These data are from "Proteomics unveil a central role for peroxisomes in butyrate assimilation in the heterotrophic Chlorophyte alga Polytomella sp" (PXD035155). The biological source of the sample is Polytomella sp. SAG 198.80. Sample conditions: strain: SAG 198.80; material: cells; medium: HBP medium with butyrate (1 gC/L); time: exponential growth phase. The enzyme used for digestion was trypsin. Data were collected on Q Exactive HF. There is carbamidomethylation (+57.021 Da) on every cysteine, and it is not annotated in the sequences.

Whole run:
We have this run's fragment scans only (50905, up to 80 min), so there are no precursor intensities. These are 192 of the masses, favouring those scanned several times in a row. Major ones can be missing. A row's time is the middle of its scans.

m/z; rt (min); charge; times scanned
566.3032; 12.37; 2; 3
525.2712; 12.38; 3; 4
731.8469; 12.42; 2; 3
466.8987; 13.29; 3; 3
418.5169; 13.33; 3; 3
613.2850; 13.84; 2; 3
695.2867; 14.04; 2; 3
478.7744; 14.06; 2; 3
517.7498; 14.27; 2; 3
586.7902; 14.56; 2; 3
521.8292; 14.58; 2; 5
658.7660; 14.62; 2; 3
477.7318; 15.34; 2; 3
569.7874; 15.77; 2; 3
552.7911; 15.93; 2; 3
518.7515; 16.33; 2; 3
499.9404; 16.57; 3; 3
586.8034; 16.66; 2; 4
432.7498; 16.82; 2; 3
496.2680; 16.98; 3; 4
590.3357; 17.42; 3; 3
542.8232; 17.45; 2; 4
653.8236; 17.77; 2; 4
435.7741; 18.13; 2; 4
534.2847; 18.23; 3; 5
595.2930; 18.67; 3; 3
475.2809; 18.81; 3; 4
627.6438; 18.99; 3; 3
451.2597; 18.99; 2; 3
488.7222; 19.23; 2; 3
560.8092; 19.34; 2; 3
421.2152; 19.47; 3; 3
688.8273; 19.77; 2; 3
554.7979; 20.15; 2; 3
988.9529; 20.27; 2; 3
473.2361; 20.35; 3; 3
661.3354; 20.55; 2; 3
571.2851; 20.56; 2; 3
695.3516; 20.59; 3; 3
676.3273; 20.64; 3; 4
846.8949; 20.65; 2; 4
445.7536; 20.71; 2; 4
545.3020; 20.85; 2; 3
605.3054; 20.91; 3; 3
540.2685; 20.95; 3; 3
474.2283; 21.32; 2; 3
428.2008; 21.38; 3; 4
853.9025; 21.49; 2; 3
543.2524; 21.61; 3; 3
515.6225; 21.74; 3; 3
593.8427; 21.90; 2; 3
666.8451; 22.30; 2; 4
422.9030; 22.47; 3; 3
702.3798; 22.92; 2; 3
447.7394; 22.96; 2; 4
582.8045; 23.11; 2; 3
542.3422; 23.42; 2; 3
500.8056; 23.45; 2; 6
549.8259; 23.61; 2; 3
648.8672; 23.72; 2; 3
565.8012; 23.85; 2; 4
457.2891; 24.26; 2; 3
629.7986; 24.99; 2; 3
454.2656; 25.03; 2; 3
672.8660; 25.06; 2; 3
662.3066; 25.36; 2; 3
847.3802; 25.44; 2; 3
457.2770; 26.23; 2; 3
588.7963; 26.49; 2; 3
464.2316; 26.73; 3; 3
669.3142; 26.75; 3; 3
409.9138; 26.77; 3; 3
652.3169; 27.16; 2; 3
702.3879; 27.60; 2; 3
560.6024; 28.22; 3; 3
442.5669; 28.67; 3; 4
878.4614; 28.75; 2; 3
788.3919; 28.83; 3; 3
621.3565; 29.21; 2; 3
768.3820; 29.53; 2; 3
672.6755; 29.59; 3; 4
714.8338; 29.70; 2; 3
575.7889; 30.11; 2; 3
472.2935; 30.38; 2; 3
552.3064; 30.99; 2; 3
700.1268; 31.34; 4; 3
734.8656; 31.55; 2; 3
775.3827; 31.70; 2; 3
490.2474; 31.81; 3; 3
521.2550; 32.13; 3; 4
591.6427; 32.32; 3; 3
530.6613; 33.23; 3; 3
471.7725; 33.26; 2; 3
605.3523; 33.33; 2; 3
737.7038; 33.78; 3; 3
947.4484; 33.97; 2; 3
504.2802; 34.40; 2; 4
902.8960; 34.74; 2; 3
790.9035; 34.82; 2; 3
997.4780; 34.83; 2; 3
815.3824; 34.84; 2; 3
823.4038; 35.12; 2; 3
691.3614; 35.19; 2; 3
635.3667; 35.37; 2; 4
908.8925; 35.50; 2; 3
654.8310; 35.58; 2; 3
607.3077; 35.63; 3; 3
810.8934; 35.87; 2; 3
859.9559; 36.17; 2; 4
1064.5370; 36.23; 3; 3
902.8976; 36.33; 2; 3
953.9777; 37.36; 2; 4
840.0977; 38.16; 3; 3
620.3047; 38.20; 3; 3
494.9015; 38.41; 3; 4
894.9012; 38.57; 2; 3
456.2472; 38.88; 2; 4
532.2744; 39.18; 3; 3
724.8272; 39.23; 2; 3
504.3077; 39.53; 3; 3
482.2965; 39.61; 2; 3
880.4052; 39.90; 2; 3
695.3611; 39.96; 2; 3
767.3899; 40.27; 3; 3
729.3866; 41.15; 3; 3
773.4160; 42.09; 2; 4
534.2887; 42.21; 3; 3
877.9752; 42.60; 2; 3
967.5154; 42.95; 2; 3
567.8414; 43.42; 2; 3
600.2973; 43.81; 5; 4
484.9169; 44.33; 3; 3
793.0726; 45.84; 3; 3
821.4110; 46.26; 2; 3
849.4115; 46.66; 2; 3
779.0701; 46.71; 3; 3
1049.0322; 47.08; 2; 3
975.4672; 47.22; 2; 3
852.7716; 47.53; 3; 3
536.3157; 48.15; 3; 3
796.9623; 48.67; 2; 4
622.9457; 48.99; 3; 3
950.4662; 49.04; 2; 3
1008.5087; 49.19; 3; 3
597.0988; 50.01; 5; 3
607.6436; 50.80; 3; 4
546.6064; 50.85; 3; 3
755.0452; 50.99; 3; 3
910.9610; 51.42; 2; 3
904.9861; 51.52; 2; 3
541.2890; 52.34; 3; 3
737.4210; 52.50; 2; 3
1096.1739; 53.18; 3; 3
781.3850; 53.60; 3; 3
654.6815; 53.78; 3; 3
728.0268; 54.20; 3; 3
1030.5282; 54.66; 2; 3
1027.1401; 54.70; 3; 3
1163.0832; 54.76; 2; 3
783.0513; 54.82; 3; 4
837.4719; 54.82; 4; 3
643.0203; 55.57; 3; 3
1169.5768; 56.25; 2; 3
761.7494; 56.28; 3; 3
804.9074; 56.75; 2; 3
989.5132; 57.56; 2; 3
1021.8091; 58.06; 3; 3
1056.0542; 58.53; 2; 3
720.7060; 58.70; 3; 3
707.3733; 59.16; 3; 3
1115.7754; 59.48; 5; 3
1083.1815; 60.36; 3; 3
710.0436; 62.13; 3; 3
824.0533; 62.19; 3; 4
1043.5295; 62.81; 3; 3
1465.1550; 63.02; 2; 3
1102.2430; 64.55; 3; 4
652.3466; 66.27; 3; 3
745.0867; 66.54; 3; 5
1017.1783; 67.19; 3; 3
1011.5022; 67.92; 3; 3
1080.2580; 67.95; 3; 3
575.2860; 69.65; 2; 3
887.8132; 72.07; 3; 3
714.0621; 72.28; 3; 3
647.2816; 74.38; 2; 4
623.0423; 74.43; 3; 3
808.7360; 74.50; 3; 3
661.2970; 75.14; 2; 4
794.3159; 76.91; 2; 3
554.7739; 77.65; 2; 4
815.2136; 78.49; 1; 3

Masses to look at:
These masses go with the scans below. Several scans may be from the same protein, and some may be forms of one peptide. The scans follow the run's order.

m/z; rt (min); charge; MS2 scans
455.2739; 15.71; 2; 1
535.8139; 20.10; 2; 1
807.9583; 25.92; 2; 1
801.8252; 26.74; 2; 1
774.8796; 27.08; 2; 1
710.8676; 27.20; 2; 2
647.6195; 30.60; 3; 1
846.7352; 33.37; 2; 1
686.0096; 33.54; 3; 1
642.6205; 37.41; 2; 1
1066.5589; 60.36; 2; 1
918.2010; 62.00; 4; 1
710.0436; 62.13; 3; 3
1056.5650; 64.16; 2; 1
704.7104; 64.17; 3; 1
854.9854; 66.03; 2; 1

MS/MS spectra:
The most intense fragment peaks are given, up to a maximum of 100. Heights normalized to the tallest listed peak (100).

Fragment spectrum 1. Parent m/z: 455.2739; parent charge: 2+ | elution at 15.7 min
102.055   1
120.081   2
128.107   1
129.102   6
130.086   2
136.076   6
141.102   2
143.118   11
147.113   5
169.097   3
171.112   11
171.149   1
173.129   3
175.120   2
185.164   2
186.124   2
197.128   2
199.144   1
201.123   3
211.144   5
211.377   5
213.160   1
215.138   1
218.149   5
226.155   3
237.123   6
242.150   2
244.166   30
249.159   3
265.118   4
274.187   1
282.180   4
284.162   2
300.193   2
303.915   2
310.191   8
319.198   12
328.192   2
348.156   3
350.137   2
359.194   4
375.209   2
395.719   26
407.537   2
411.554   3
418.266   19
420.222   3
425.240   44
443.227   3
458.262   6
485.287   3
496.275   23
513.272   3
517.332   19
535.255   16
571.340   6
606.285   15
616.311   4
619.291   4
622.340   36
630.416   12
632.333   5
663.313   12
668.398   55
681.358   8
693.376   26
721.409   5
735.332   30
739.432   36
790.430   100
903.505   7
First choice: AVAPLVDPK
How sure: very high
Other candidates: -
Annotated peaks:
- y(1), 147.113
- y(2), 244.166
- y(3), 359.194
- y(4), 458.262
- y(5), 571.340
- y(6), 668.398
- y(7), 739.432
- b(2), 171.112
- b(3), 242.150
- y(1)-H2O, 129.102
- y(1)-NH3, 130.086
- y(2)-H2O, 226.155
- a(2), 143.118
- int(APL), 282.180
- int(PLVD), 425.240

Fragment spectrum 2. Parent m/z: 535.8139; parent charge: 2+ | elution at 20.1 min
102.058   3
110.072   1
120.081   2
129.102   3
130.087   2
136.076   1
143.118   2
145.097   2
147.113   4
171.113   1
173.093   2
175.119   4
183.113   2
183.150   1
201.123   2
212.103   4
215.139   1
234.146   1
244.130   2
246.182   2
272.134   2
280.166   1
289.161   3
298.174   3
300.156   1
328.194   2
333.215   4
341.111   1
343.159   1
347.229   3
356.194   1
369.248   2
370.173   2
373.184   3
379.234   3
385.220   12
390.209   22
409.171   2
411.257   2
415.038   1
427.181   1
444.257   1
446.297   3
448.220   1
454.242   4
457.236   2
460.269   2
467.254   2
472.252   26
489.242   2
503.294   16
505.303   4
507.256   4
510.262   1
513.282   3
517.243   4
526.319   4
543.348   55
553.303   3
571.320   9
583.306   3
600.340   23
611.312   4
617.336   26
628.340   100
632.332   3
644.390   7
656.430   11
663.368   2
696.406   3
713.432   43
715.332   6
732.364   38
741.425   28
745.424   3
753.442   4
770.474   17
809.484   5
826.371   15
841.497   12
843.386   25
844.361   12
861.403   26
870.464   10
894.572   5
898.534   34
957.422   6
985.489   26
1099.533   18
First choice: ATGANLPLSVK
How sure: very high
Other candidates: -
Annotated peaks:
- y(1), 147.113
- y(2), 246.182
- y(3), 333.215
- y(4), 446.297
- y(5), 543.348
- y(6), 656.430
- y(7), 770.474
- y(9), 898.534
- b(2), 173.093
- y(1)-H2O, 129.102
- y(1)-NH3, 130.087
- y(5)-NH3, 526.319
- y(7)-NH3, 753.442
- b(3)-H2O, 212.103
- b(6)-H2O, 510.262
- a(2), 145.097

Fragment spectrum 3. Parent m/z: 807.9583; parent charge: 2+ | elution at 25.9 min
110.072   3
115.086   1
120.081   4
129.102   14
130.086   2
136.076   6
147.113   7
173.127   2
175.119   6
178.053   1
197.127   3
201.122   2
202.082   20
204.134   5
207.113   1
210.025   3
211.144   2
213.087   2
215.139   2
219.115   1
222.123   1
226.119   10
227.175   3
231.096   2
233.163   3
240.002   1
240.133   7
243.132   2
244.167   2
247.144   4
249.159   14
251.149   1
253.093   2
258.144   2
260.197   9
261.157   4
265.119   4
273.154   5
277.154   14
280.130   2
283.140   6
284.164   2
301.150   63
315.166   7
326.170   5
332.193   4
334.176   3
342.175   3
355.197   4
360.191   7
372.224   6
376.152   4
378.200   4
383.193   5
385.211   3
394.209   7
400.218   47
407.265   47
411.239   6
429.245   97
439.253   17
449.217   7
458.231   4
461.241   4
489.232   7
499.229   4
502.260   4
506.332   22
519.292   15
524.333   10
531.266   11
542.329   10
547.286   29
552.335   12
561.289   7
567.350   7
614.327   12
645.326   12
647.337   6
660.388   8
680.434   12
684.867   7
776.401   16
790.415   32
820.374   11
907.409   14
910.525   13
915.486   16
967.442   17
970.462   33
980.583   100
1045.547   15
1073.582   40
First choice: LYTEKPDLLLPQGK
How sure: very high
Other candidates: -
Annotated peaks:
- y(1), 147.113
- y(2), 204.134
- y(3), 332.193
- y(4), 429.245
- y(5), 542.329
- y(9), 980.583
- b(2), 277.154
- b(3), 378.200
- b(9), 1073.582
- y(1)-H2O, 129.102
- y(1)-NH3, 130.086
- y(3)-NH3, 315.166
- b(3)-H2O, 360.191
- b(4)-H2O, 489.232
- a(2), 249.159
- int(PQG), 283.140
- int(PDL), 326.170
- int(EKP), 355.197
- int(PDLL), 439.253
- int(PDLLL), 552.335
- Imm-Y, 136.076

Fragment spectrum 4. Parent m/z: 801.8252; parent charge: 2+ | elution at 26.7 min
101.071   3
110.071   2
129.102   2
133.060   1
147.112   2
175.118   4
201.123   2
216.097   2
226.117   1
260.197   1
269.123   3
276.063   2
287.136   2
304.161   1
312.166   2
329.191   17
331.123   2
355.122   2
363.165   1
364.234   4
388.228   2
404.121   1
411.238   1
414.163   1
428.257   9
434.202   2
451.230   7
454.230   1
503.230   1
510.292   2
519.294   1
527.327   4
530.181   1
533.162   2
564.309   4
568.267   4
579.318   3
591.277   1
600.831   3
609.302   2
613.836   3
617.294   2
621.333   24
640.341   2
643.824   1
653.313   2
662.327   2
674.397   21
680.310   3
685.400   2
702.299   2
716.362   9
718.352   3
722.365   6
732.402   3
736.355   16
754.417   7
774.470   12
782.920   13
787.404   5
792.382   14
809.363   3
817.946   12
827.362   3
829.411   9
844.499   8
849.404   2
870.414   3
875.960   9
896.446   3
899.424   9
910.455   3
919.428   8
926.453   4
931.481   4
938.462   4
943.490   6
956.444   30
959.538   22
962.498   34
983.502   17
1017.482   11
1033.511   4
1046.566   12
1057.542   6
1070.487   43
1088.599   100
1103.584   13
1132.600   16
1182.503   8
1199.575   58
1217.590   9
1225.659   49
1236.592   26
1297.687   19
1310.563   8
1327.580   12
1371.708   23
First choice: DCQENGYDGIFER
How sure: very high
Other candidates: -
Annotated peaks:
- y(1), 175.118
- y(2), 304.161
- y(3), 451.230
- y(4), 564.309
- y(5), 621.333
- y(6), 736.355
- y(7), 899.424
- y(8), 956.444
- y(9), 1070.487
- y(11), 1327.580
- b(2), 276.063
- b(3), 404.121
- b(4), 533.162
- y(2)-NH3, 287.136
- y(3)-NH3, 434.202
- y(6)-H2O, 718.352
- y(10)-NH3, 1182.503
- y(11)-NH3, 1310.563
- Imm-Q, 101.071

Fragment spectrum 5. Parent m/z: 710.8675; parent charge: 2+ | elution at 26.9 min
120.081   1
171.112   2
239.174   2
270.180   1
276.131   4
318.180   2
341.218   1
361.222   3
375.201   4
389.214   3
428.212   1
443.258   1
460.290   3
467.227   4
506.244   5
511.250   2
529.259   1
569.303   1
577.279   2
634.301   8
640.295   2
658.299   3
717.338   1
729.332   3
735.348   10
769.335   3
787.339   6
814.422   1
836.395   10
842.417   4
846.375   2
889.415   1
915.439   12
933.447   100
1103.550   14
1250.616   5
First choice: VAFGLPTTGATEEK
How sure: very high
Other candidates: -
Annotated peaks:
- y(4), 506.244
- y(5), 577.279
- y(6), 634.301
- y(7), 735.348
- y(8), 836.395
- y(9), 933.447
- y(9)^2+, 467.227
- y(11), 1103.550
- y(12), 1250.616
- b(2), 171.112
- b(3), 318.180
- b(4), 375.201
- y(7)-H2O, 717.338
- y(9)-H2O, 915.439
- int(AFG), 276.131
- int(AFGL), 389.214
- int(PTTGA), 428.212
- int(PTTGAT), 529.259
- Imm-F, 120.081

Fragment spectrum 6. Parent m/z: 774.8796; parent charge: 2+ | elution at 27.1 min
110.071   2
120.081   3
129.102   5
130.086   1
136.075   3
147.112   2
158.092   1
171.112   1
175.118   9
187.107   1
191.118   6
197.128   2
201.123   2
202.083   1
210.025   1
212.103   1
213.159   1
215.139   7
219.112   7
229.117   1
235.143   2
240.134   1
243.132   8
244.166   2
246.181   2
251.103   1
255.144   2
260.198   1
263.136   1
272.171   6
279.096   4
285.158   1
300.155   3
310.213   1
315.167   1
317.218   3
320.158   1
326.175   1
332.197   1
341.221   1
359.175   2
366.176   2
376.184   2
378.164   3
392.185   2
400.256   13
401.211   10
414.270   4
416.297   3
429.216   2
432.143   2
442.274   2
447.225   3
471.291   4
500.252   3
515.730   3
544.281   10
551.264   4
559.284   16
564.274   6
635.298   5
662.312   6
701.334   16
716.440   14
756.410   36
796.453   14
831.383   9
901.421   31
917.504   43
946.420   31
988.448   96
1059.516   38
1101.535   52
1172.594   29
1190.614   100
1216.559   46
First choice: AFLDISAEHYPER selected as M+1
How sure: high
Other candidates: -
Annotated peaks:
- y(1), 175.118
- y(3), 401.211
- y(4), 564.274
- y(5), 701.334
- y(7), 901.421
- y(8), 988.448
- y(9), 1101.535
- y(9)^2+, 551.264
- y(10), 1216.559
- b(2), 219.112
- b(3), 332.197
- b(4), 447.225
- y(1)-NH3, 158.092
- b(4)-H2O, 429.216
- a(2), 191.118
- int(FLD), 376.184
- Imm-H, 110.071
- Imm-F, 120.081
- Imm-Y, 136.075

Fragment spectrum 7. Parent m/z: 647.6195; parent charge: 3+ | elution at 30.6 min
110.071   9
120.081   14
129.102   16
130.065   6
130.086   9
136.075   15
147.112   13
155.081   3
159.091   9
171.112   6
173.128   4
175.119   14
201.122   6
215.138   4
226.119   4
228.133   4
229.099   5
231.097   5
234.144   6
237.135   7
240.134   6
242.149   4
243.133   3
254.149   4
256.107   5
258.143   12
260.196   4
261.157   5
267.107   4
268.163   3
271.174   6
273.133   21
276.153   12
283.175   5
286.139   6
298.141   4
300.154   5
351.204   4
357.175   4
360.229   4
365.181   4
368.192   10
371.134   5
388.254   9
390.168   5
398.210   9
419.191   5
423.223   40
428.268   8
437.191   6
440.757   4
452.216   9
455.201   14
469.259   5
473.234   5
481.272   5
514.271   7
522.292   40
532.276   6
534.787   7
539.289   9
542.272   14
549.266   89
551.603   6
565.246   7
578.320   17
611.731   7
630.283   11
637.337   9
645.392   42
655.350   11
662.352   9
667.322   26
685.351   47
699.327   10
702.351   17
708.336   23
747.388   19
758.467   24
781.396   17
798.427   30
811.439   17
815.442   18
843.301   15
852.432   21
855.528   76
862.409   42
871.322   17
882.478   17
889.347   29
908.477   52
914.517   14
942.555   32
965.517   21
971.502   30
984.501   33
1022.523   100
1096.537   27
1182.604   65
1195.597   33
First choice: NWDEHM(+15.99)QGELYVFEK
How sure: very high
Other candidates: -
Annotated peaks:
- y(1), 147.112
- y(2), 276.153
- y(3), 423.223
- y(4), 522.292
- y(5), 685.351
- y(6), 798.427
- y(8), 984.501
- y(1)-H2O, 129.102
- y(1)-NH3, 130.086
- y(2)-H2O, 258.143
- y(10)-CH4SO, 1195.597
- b(14)-NH3^2+, 889.347
- a(2), 273.133
- int(GEL), 300.154
- Imm-H, 110.071
- Imm-F, 120.081
- Imm-Y, 136.075
- Imm-W, 159.091

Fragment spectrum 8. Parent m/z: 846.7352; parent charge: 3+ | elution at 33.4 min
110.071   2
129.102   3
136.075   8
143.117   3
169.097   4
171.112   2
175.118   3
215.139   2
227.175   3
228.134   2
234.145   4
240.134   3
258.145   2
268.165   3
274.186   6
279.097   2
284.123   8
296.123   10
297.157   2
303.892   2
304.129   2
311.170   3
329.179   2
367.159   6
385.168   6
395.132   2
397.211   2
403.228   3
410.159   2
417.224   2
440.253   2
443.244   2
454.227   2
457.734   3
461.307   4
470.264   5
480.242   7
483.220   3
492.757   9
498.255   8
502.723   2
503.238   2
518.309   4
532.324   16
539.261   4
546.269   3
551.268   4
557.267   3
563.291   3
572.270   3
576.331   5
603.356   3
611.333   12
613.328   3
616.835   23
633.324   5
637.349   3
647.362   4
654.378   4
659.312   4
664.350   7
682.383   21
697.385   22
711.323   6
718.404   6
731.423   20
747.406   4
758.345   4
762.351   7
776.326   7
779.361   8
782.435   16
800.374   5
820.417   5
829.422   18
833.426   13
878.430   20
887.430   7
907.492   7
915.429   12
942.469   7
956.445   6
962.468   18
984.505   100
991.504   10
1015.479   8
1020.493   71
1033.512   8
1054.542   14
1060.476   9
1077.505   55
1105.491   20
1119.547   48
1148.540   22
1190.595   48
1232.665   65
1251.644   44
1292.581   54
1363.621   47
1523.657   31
First choice: unidentified

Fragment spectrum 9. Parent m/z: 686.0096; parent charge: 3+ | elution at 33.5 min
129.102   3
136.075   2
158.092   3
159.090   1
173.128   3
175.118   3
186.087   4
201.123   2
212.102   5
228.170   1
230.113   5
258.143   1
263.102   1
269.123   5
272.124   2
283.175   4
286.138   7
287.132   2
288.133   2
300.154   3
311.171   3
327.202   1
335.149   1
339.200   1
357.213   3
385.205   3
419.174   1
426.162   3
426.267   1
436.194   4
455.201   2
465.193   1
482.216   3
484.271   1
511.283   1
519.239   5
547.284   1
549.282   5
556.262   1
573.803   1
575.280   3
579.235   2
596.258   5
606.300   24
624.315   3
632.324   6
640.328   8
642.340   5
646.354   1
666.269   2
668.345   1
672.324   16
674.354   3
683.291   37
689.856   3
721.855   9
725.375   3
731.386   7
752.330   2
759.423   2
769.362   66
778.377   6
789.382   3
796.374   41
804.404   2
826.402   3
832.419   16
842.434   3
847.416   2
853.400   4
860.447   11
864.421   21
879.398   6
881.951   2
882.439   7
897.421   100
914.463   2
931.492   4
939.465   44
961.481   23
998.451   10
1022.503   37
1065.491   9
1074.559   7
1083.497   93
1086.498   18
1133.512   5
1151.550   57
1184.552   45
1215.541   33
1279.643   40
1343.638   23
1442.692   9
First choice: GATVGDIVKEM(+15.99)GIYGLCTR
How sure: very high
Other candidates: -
Annotated peaks:
- y(1), 175.118
- y(3), 436.194
- y(4), 549.282
- y(5), 606.300
- y(6), 769.362
- y(7), 882.439
- y(8), 939.465
- y(9), 1086.498
- y(10), 1215.541
- y(11), 1343.638
- y(11)^2+, 672.324
- y(12), 1442.692
- y(12)^2+, 721.855
- y(15)^2+, 864.421
- b(3), 230.113
- y(1)-NH3, 158.092
- y(3)-NH3, 419.174
- y(6)-NH3, 752.330
- y(9)-CH4SO, 1022.503
- y(10)-CH4SO, 1151.550
- y(11)-CH4SO, 1279.643
- y(12)-CH4SO^2+, 689.856
- y(15)-CH4SO^2+, 832.419
- b(3)-H2O, 212.102
- b(4)-H2O, 311.171
- int(TVG), 258.143
- int(VGD), 272.124
- int(GDI), 286.138
- int(VKE-H2O), 339.200
- int(VKE), 357.213
- int(VGDI), 385.205
- Imm-Y, 136.075

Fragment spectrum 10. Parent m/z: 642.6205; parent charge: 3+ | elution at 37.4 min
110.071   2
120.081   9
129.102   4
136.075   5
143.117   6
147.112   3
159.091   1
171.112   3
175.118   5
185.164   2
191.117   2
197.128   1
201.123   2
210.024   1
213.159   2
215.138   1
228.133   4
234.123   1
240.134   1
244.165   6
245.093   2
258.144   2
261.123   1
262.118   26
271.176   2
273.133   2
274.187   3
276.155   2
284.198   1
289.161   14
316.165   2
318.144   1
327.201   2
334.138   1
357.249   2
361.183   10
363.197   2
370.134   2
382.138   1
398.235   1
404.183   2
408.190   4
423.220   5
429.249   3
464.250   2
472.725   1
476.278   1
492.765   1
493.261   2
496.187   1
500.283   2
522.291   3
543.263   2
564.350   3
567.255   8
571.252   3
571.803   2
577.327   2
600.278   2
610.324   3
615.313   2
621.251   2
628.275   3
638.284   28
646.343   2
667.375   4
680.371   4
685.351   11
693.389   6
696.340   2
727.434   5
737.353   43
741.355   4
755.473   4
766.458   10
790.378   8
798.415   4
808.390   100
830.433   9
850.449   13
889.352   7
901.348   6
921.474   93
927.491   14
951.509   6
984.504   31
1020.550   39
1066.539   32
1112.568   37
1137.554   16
First choice: NWDEHMQGELYVFEK selected as M+1
How sure: moderate
Other candidates: N(+0.98)WDEHMQGELYVFEK (very low)
Annotated peaks, assuming the first:
- y(1), 147.112
- y(2), 276.155
- y(3), 423.220
- y(4), 522.291
- y(5), 685.351
- y(7), 927.491
- y(7)^2+, 464.250
- y(8), 984.504
- y(8)^2+, 492.765
- y(9), 1112.568
- y(1)-H2O, 129.102
- y(2)-H2O, 258.144
- a(2), 273.133
- Imm-H, 110.071
- Imm-F, 120.081
- Imm-Y, 136.075
- Imm-W, 159.091
- y(8)^2+ isotope, 493.261

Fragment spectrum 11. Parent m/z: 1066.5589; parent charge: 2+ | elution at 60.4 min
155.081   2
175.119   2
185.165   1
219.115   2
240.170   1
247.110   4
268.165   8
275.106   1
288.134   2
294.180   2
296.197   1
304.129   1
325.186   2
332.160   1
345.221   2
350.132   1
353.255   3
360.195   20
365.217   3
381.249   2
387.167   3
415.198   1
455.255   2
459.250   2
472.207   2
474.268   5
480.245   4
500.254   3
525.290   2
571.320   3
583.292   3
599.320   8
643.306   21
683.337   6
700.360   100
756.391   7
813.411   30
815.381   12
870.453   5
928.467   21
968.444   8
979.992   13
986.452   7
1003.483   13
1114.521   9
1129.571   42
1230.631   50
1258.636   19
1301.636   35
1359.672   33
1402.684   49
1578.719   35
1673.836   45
First choice: IVM(+15.99)VGTLTGLQW(+3.99)GIYDAFK
How sure: high
Other candidates: -
Annotated peaks:
- y(2), 294.180
- y(3), 365.217
- y(4), 480.245
- y(5), 643.306
- y(6), 756.391
- y(7), 813.411
- y(8), 1003.483
- y(11), 1301.636
- y(12), 1402.684
- y(15), 1673.836
- b(3), 360.195
- y(8)-NH3, 986.452
- y(9)-NH3, 1114.521
- b(3)-CH4SO, 296.197
- b(6)-H2O, 599.320
- a(2), 185.165
- int(VM(+15.99)-CO), 219.115
- int(VM(+15.99)), 247.110
- int(YDA), 350.132

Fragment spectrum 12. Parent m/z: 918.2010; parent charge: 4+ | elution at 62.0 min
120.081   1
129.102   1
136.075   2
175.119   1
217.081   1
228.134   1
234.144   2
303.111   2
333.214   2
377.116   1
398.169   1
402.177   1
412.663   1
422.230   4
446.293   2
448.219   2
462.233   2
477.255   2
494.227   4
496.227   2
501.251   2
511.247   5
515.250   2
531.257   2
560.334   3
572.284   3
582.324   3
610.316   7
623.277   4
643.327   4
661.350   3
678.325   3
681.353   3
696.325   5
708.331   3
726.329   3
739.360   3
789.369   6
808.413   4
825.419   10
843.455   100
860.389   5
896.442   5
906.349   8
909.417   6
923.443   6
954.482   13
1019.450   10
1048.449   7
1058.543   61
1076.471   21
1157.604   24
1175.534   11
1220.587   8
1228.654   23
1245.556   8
First choice: SECSKGEQLGVSFGAGYIAGVLCAAVSQPADNLVSK
How sure: high
Other candidates: -
Annotated peaks:
- y(2), 234.144
- y(3), 333.214
- y(4), 446.293
- y(5), 560.334
- y(8), 843.455
- y(8)^2+, 422.230
- y(10), 1058.543
- y(11), 1157.604
- y(12), 1228.654
- y(35)^4+, 896.442
- b(2), 217.081
- b(3), 377.116
- b(8), 906.349
- b(9), 1019.450
- b(10), 1076.471
- b(11), 1175.534
- y(1)-H2O, 129.102
- y(9)-NH3, 954.482
- y(9)-H2O^2+, 477.255
- b(12)-NH3, 1245.556
- b(12)-NH3^2+, 623.277
- b(13)-H2O^2+, 696.325
- int(NL), 228.134
- int(CAA), 303.111
- int(PADN), 398.169
- int(CAAV), 402.177
- int(PADNL), 511.247
- int(PADNLV), 610.316
- Imm-F, 120.081
- Imm-Y, 136.075

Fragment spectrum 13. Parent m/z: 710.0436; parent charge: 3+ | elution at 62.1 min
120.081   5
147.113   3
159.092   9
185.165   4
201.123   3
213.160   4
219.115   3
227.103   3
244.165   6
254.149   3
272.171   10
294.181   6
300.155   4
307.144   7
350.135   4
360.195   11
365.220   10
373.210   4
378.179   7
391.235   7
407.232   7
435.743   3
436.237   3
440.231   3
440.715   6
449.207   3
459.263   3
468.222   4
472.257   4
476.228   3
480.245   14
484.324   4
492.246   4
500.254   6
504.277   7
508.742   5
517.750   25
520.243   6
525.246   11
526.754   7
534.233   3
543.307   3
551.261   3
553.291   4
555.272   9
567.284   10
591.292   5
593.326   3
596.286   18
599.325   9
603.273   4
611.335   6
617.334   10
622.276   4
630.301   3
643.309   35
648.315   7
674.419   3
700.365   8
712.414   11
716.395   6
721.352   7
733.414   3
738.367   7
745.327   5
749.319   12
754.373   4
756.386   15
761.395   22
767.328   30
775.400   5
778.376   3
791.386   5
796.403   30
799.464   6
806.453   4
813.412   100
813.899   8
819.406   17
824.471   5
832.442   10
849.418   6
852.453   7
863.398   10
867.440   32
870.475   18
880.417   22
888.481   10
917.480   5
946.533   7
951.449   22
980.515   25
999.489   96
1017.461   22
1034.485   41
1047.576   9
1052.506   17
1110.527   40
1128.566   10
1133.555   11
Compared with scan 11, this peptide measures about 3.99 Da lighter. Recurring here: scan 11's b(3), y(2), y(3), y(4), y(5), y(6) and y(7). Shifted by that mass: that scan's y(8) to 999.489.
First choice: IVM(+15.99)VGTLTGLQWGIYDAFK
How sure: very high
Other candidates: -
Annotated peaks:
- y(1), 147.113
- y(2), 294.181
- y(3), 365.220
- y(4), 480.245
- y(5), 643.309
- y(6), 756.386
- y(7), 813.412
- y(8), 999.489
- y(8)^2+, 500.254
- b(2), 213.160
- b(3), 360.195
- b(4), 459.263
- b(6), 617.334
- b(9), 888.481
- y(9)-NH3, 1110.527
- y(9)-H2O^2+, 555.272
- b(6)-H2O, 599.325
- b(7)-H2O, 712.414
- b(9)-H2O, 870.475
- a(2), 185.165
- int(AF), 219.115
- int(YDA), 350.135
- int(GTLT), 373.210
- Imm-F, 120.081
- Imm-W, 159.092

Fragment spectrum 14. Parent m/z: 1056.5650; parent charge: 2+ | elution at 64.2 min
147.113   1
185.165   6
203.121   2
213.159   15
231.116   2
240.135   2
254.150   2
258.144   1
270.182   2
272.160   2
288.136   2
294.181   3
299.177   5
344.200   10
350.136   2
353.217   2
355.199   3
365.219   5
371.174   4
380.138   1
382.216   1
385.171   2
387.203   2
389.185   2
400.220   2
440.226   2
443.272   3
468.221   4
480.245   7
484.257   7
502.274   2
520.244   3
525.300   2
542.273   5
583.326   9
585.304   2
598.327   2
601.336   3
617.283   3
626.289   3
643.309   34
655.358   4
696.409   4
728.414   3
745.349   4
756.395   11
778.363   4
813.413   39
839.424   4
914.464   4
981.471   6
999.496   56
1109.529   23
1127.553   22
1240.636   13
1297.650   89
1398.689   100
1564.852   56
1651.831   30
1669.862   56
Compared with scan 13, this peptide measures about 15.99 Da lighter. The peaks in common include that scan's y(1), y(2), y(3), y(4), y(5), y(6), y(7) and y(8). Moved by the same mass: scan 13's b(3) to 344.200, b(4) to 443.272, b(6) to 601.336.
First choice: IVMVGTLTGLQWGIYDAFK
How sure: very high
Other candidates: -
Annotated peaks:
- y(1), 147.113
- y(2), 294.181
- y(3), 365.219
- y(4), 480.245
- y(5), 643.309
- y(6), 756.395
- y(7), 813.413
- y(8), 999.496
- y(9), 1127.553
- y(10), 1240.636
- y(11), 1297.650
- y(15), 1669.862
- b(2), 213.159
- b(3), 344.200
- b(4), 443.272
- b(6), 601.336
- y(5)-NH3, 626.289
- y(15)-H2O, 1651.831
- b(6)-H2O, 583.326
- b(7)-H2O, 696.409
- a(2), 185.165
- int(VM-CO), 203.121
- int(VM), 231.116
- int(VGT-H2O), 240.135
- int(GTL-H2O), 254.150
- int(VGT), 258.144
- int(GTL), 272.160
- int(MVG), 288.136
- int(YDA), 350.136
- int(MVGT), 389.185
- int(TGLQ), 400.220

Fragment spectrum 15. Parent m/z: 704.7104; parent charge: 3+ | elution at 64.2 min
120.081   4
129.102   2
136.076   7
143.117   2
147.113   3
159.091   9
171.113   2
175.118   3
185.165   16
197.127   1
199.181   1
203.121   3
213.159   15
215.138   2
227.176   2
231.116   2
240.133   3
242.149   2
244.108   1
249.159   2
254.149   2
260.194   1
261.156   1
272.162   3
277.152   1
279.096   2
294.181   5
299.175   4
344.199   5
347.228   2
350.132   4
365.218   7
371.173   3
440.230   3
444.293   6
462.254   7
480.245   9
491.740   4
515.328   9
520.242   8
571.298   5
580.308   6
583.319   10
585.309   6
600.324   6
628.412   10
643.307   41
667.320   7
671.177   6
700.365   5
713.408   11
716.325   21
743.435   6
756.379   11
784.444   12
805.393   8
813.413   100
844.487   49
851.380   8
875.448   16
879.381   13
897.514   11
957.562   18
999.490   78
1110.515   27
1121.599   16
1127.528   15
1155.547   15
Same neutral mass as scan 14, in a different charge state and at about the same time. Shared peaks include scan 14's b(3), y(1), y(2), y(3), y(4), y(5), y(7) and y(8).
First choice: IVMVGTLTGLQWGIYDAFK
How sure: very high
Other candidates: -
Annotated peaks:
- y(1), 147.113
- y(2), 294.181
- y(3), 365.218
- y(4), 480.245
- y(5), 643.307
- y(7), 813.413
- y(8), 999.490
- b(2), 213.159
- b(3), 344.199
- y(1)-H2O, 129.102
- y(2)-NH3, 277.152
- y(8)-NH3^2+, 491.740
- y(9)-NH3, 1110.515
- a(2), 185.165
- int(GL-CO), 143.117
- int(GL), 171.113
- int(TL-H2O), 197.127
- int(VM-CO), 203.121
- int(TL), 215.138
- int(VM), 231.116
- int(LQ), 242.149
- int(WG), 244.108
- int(GTL-H2O), 254.149
- int(GTL), 272.162
- int(YD), 279.096
- int(YDA), 350.132
- Imm-F, 120.081
- Imm-Y, 136.076
- Imm-W, 159.091

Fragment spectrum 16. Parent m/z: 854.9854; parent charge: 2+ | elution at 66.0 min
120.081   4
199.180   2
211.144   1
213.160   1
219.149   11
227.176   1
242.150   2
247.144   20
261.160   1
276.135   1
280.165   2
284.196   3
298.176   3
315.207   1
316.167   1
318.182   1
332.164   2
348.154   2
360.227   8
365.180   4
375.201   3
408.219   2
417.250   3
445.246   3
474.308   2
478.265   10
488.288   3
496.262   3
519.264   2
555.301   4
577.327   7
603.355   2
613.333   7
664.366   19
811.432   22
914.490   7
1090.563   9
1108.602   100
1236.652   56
First choice: FVILGAPSIFSVLW(+31.99)K
How sure: high
Other candidates: -
Annotated peaks:
- y(2), 365.180
- y(3), 478.265
- y(4), 577.327
- y(5), 664.366
- y(6), 811.432
- y(9), 1108.602
- y(11), 1236.652
- b(2), 247.144
- b(3), 360.227
- y(2)-NH3, 348.154
- a(2), 219.149
- int(IL-CO), 199.180
- int(VI), 213.160
- int(IL), 227.176
- int(LGA), 242.150
- int(IF), 261.160
- int(PSI-H2O), 280.165
- int(ILG), 284.196
- int(PSI), 298.176
- int(PSIF), 445.246
- Imm-F, 120.081

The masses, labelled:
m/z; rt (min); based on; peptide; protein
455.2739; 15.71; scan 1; AVAPLVDPK; CRAL-TRIO domain-containing protein (A0A7S0UYL0)
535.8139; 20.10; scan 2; ATGANLPLSVK; CRAL-TRIO domain-containing protein (A0A7S0UYL0)
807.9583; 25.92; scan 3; LYTEKPDLLLPQGK; CRAL-TRIO domain-containing protein (A0A7S0UYL0)
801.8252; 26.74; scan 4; DCQENGYDGIFER; Uncharacterized protein (A0A7S0UM08)
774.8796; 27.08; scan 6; AFLDISAEHYPER selected as M+1; CRAL-TRIO domain-containing protein (A0A7S0UYL0)
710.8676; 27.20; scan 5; VAFGLPTTGATEEK; Mitochondrial phosphate carrier protein (A0A7S0V9K2)
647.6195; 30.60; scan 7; NWDEHM(+15.99)QGELYVFEK; Uncharacterized protein (A0A7S0UM08)
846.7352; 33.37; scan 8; unlabelled; -
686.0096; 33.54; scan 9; GATVGDIVKEM(+15.99)GIYGLCTR; Mitochondrial phosphate carrier protein (A0A7S0V9K2)
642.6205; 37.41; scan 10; NWDEHMQGELYVFEK selected as M+1 (uncertain); Uncharacterized protein (A0A7S0UM08)
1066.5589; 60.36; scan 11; IVM(+15.99)VGTLTGLQW(+3.99)GIYDAFK; Mitochondrial phosphate carrier protein (A0A7S0V9K2)
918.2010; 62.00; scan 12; SECSKGEQLGVSFGAGYIAGVLCAAVSQPADNLVSK; Mitochondrial phosphate carrier protein (A0A7S0V9K2)
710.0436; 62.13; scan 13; IVM(+15.99)VGTLTGLQWGIYDAFK; Mitochondrial phosphate carrier protein (A0A7S0V9K2)
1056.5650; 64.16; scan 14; IVMVGTLTGLQWGIYDAFK; Mitochondrial phosphate carrier protein (A0A7S0V9K2)
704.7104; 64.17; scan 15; IVMVGTLTGLQWGIYDAFK; Mitochondrial phosphate carrier protein (A0A7S0V9K2)
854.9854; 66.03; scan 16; FVILGAPSIFSVLW(+31.99)K; CRAL-TRIO domain-containing protein (A0A7S0UYL0)

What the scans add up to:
- Scans 1, 2, 3, 6 and 16: 5 peptides of CRAL-TRIO domain-containing protein (PPAR00522_LOCUS8850, A0A7S0UYL0, Polytomella parva). These scans cover residues 53-63, 165-177, 181-204 and 311-324 of its 325 residues.
- Scans 4, 7 and 10: 2 peptides of Uncharacterized protein (PPAR00522_LOCUS66, A0A7S0UM08, Polytomella parva). These scans cover residues 98-125 of its 142 residues.
- Scans 5, 9, 11, 12, 13, 14 and 15: 4 peptides of Mitochondrial phosphate carrier protein (PPAR00522_LOCUS16904, A0A7S0V9K2, Polytomella parva). These scans cover residues 241-276, 282-300 and 306-338 of its 340 residues.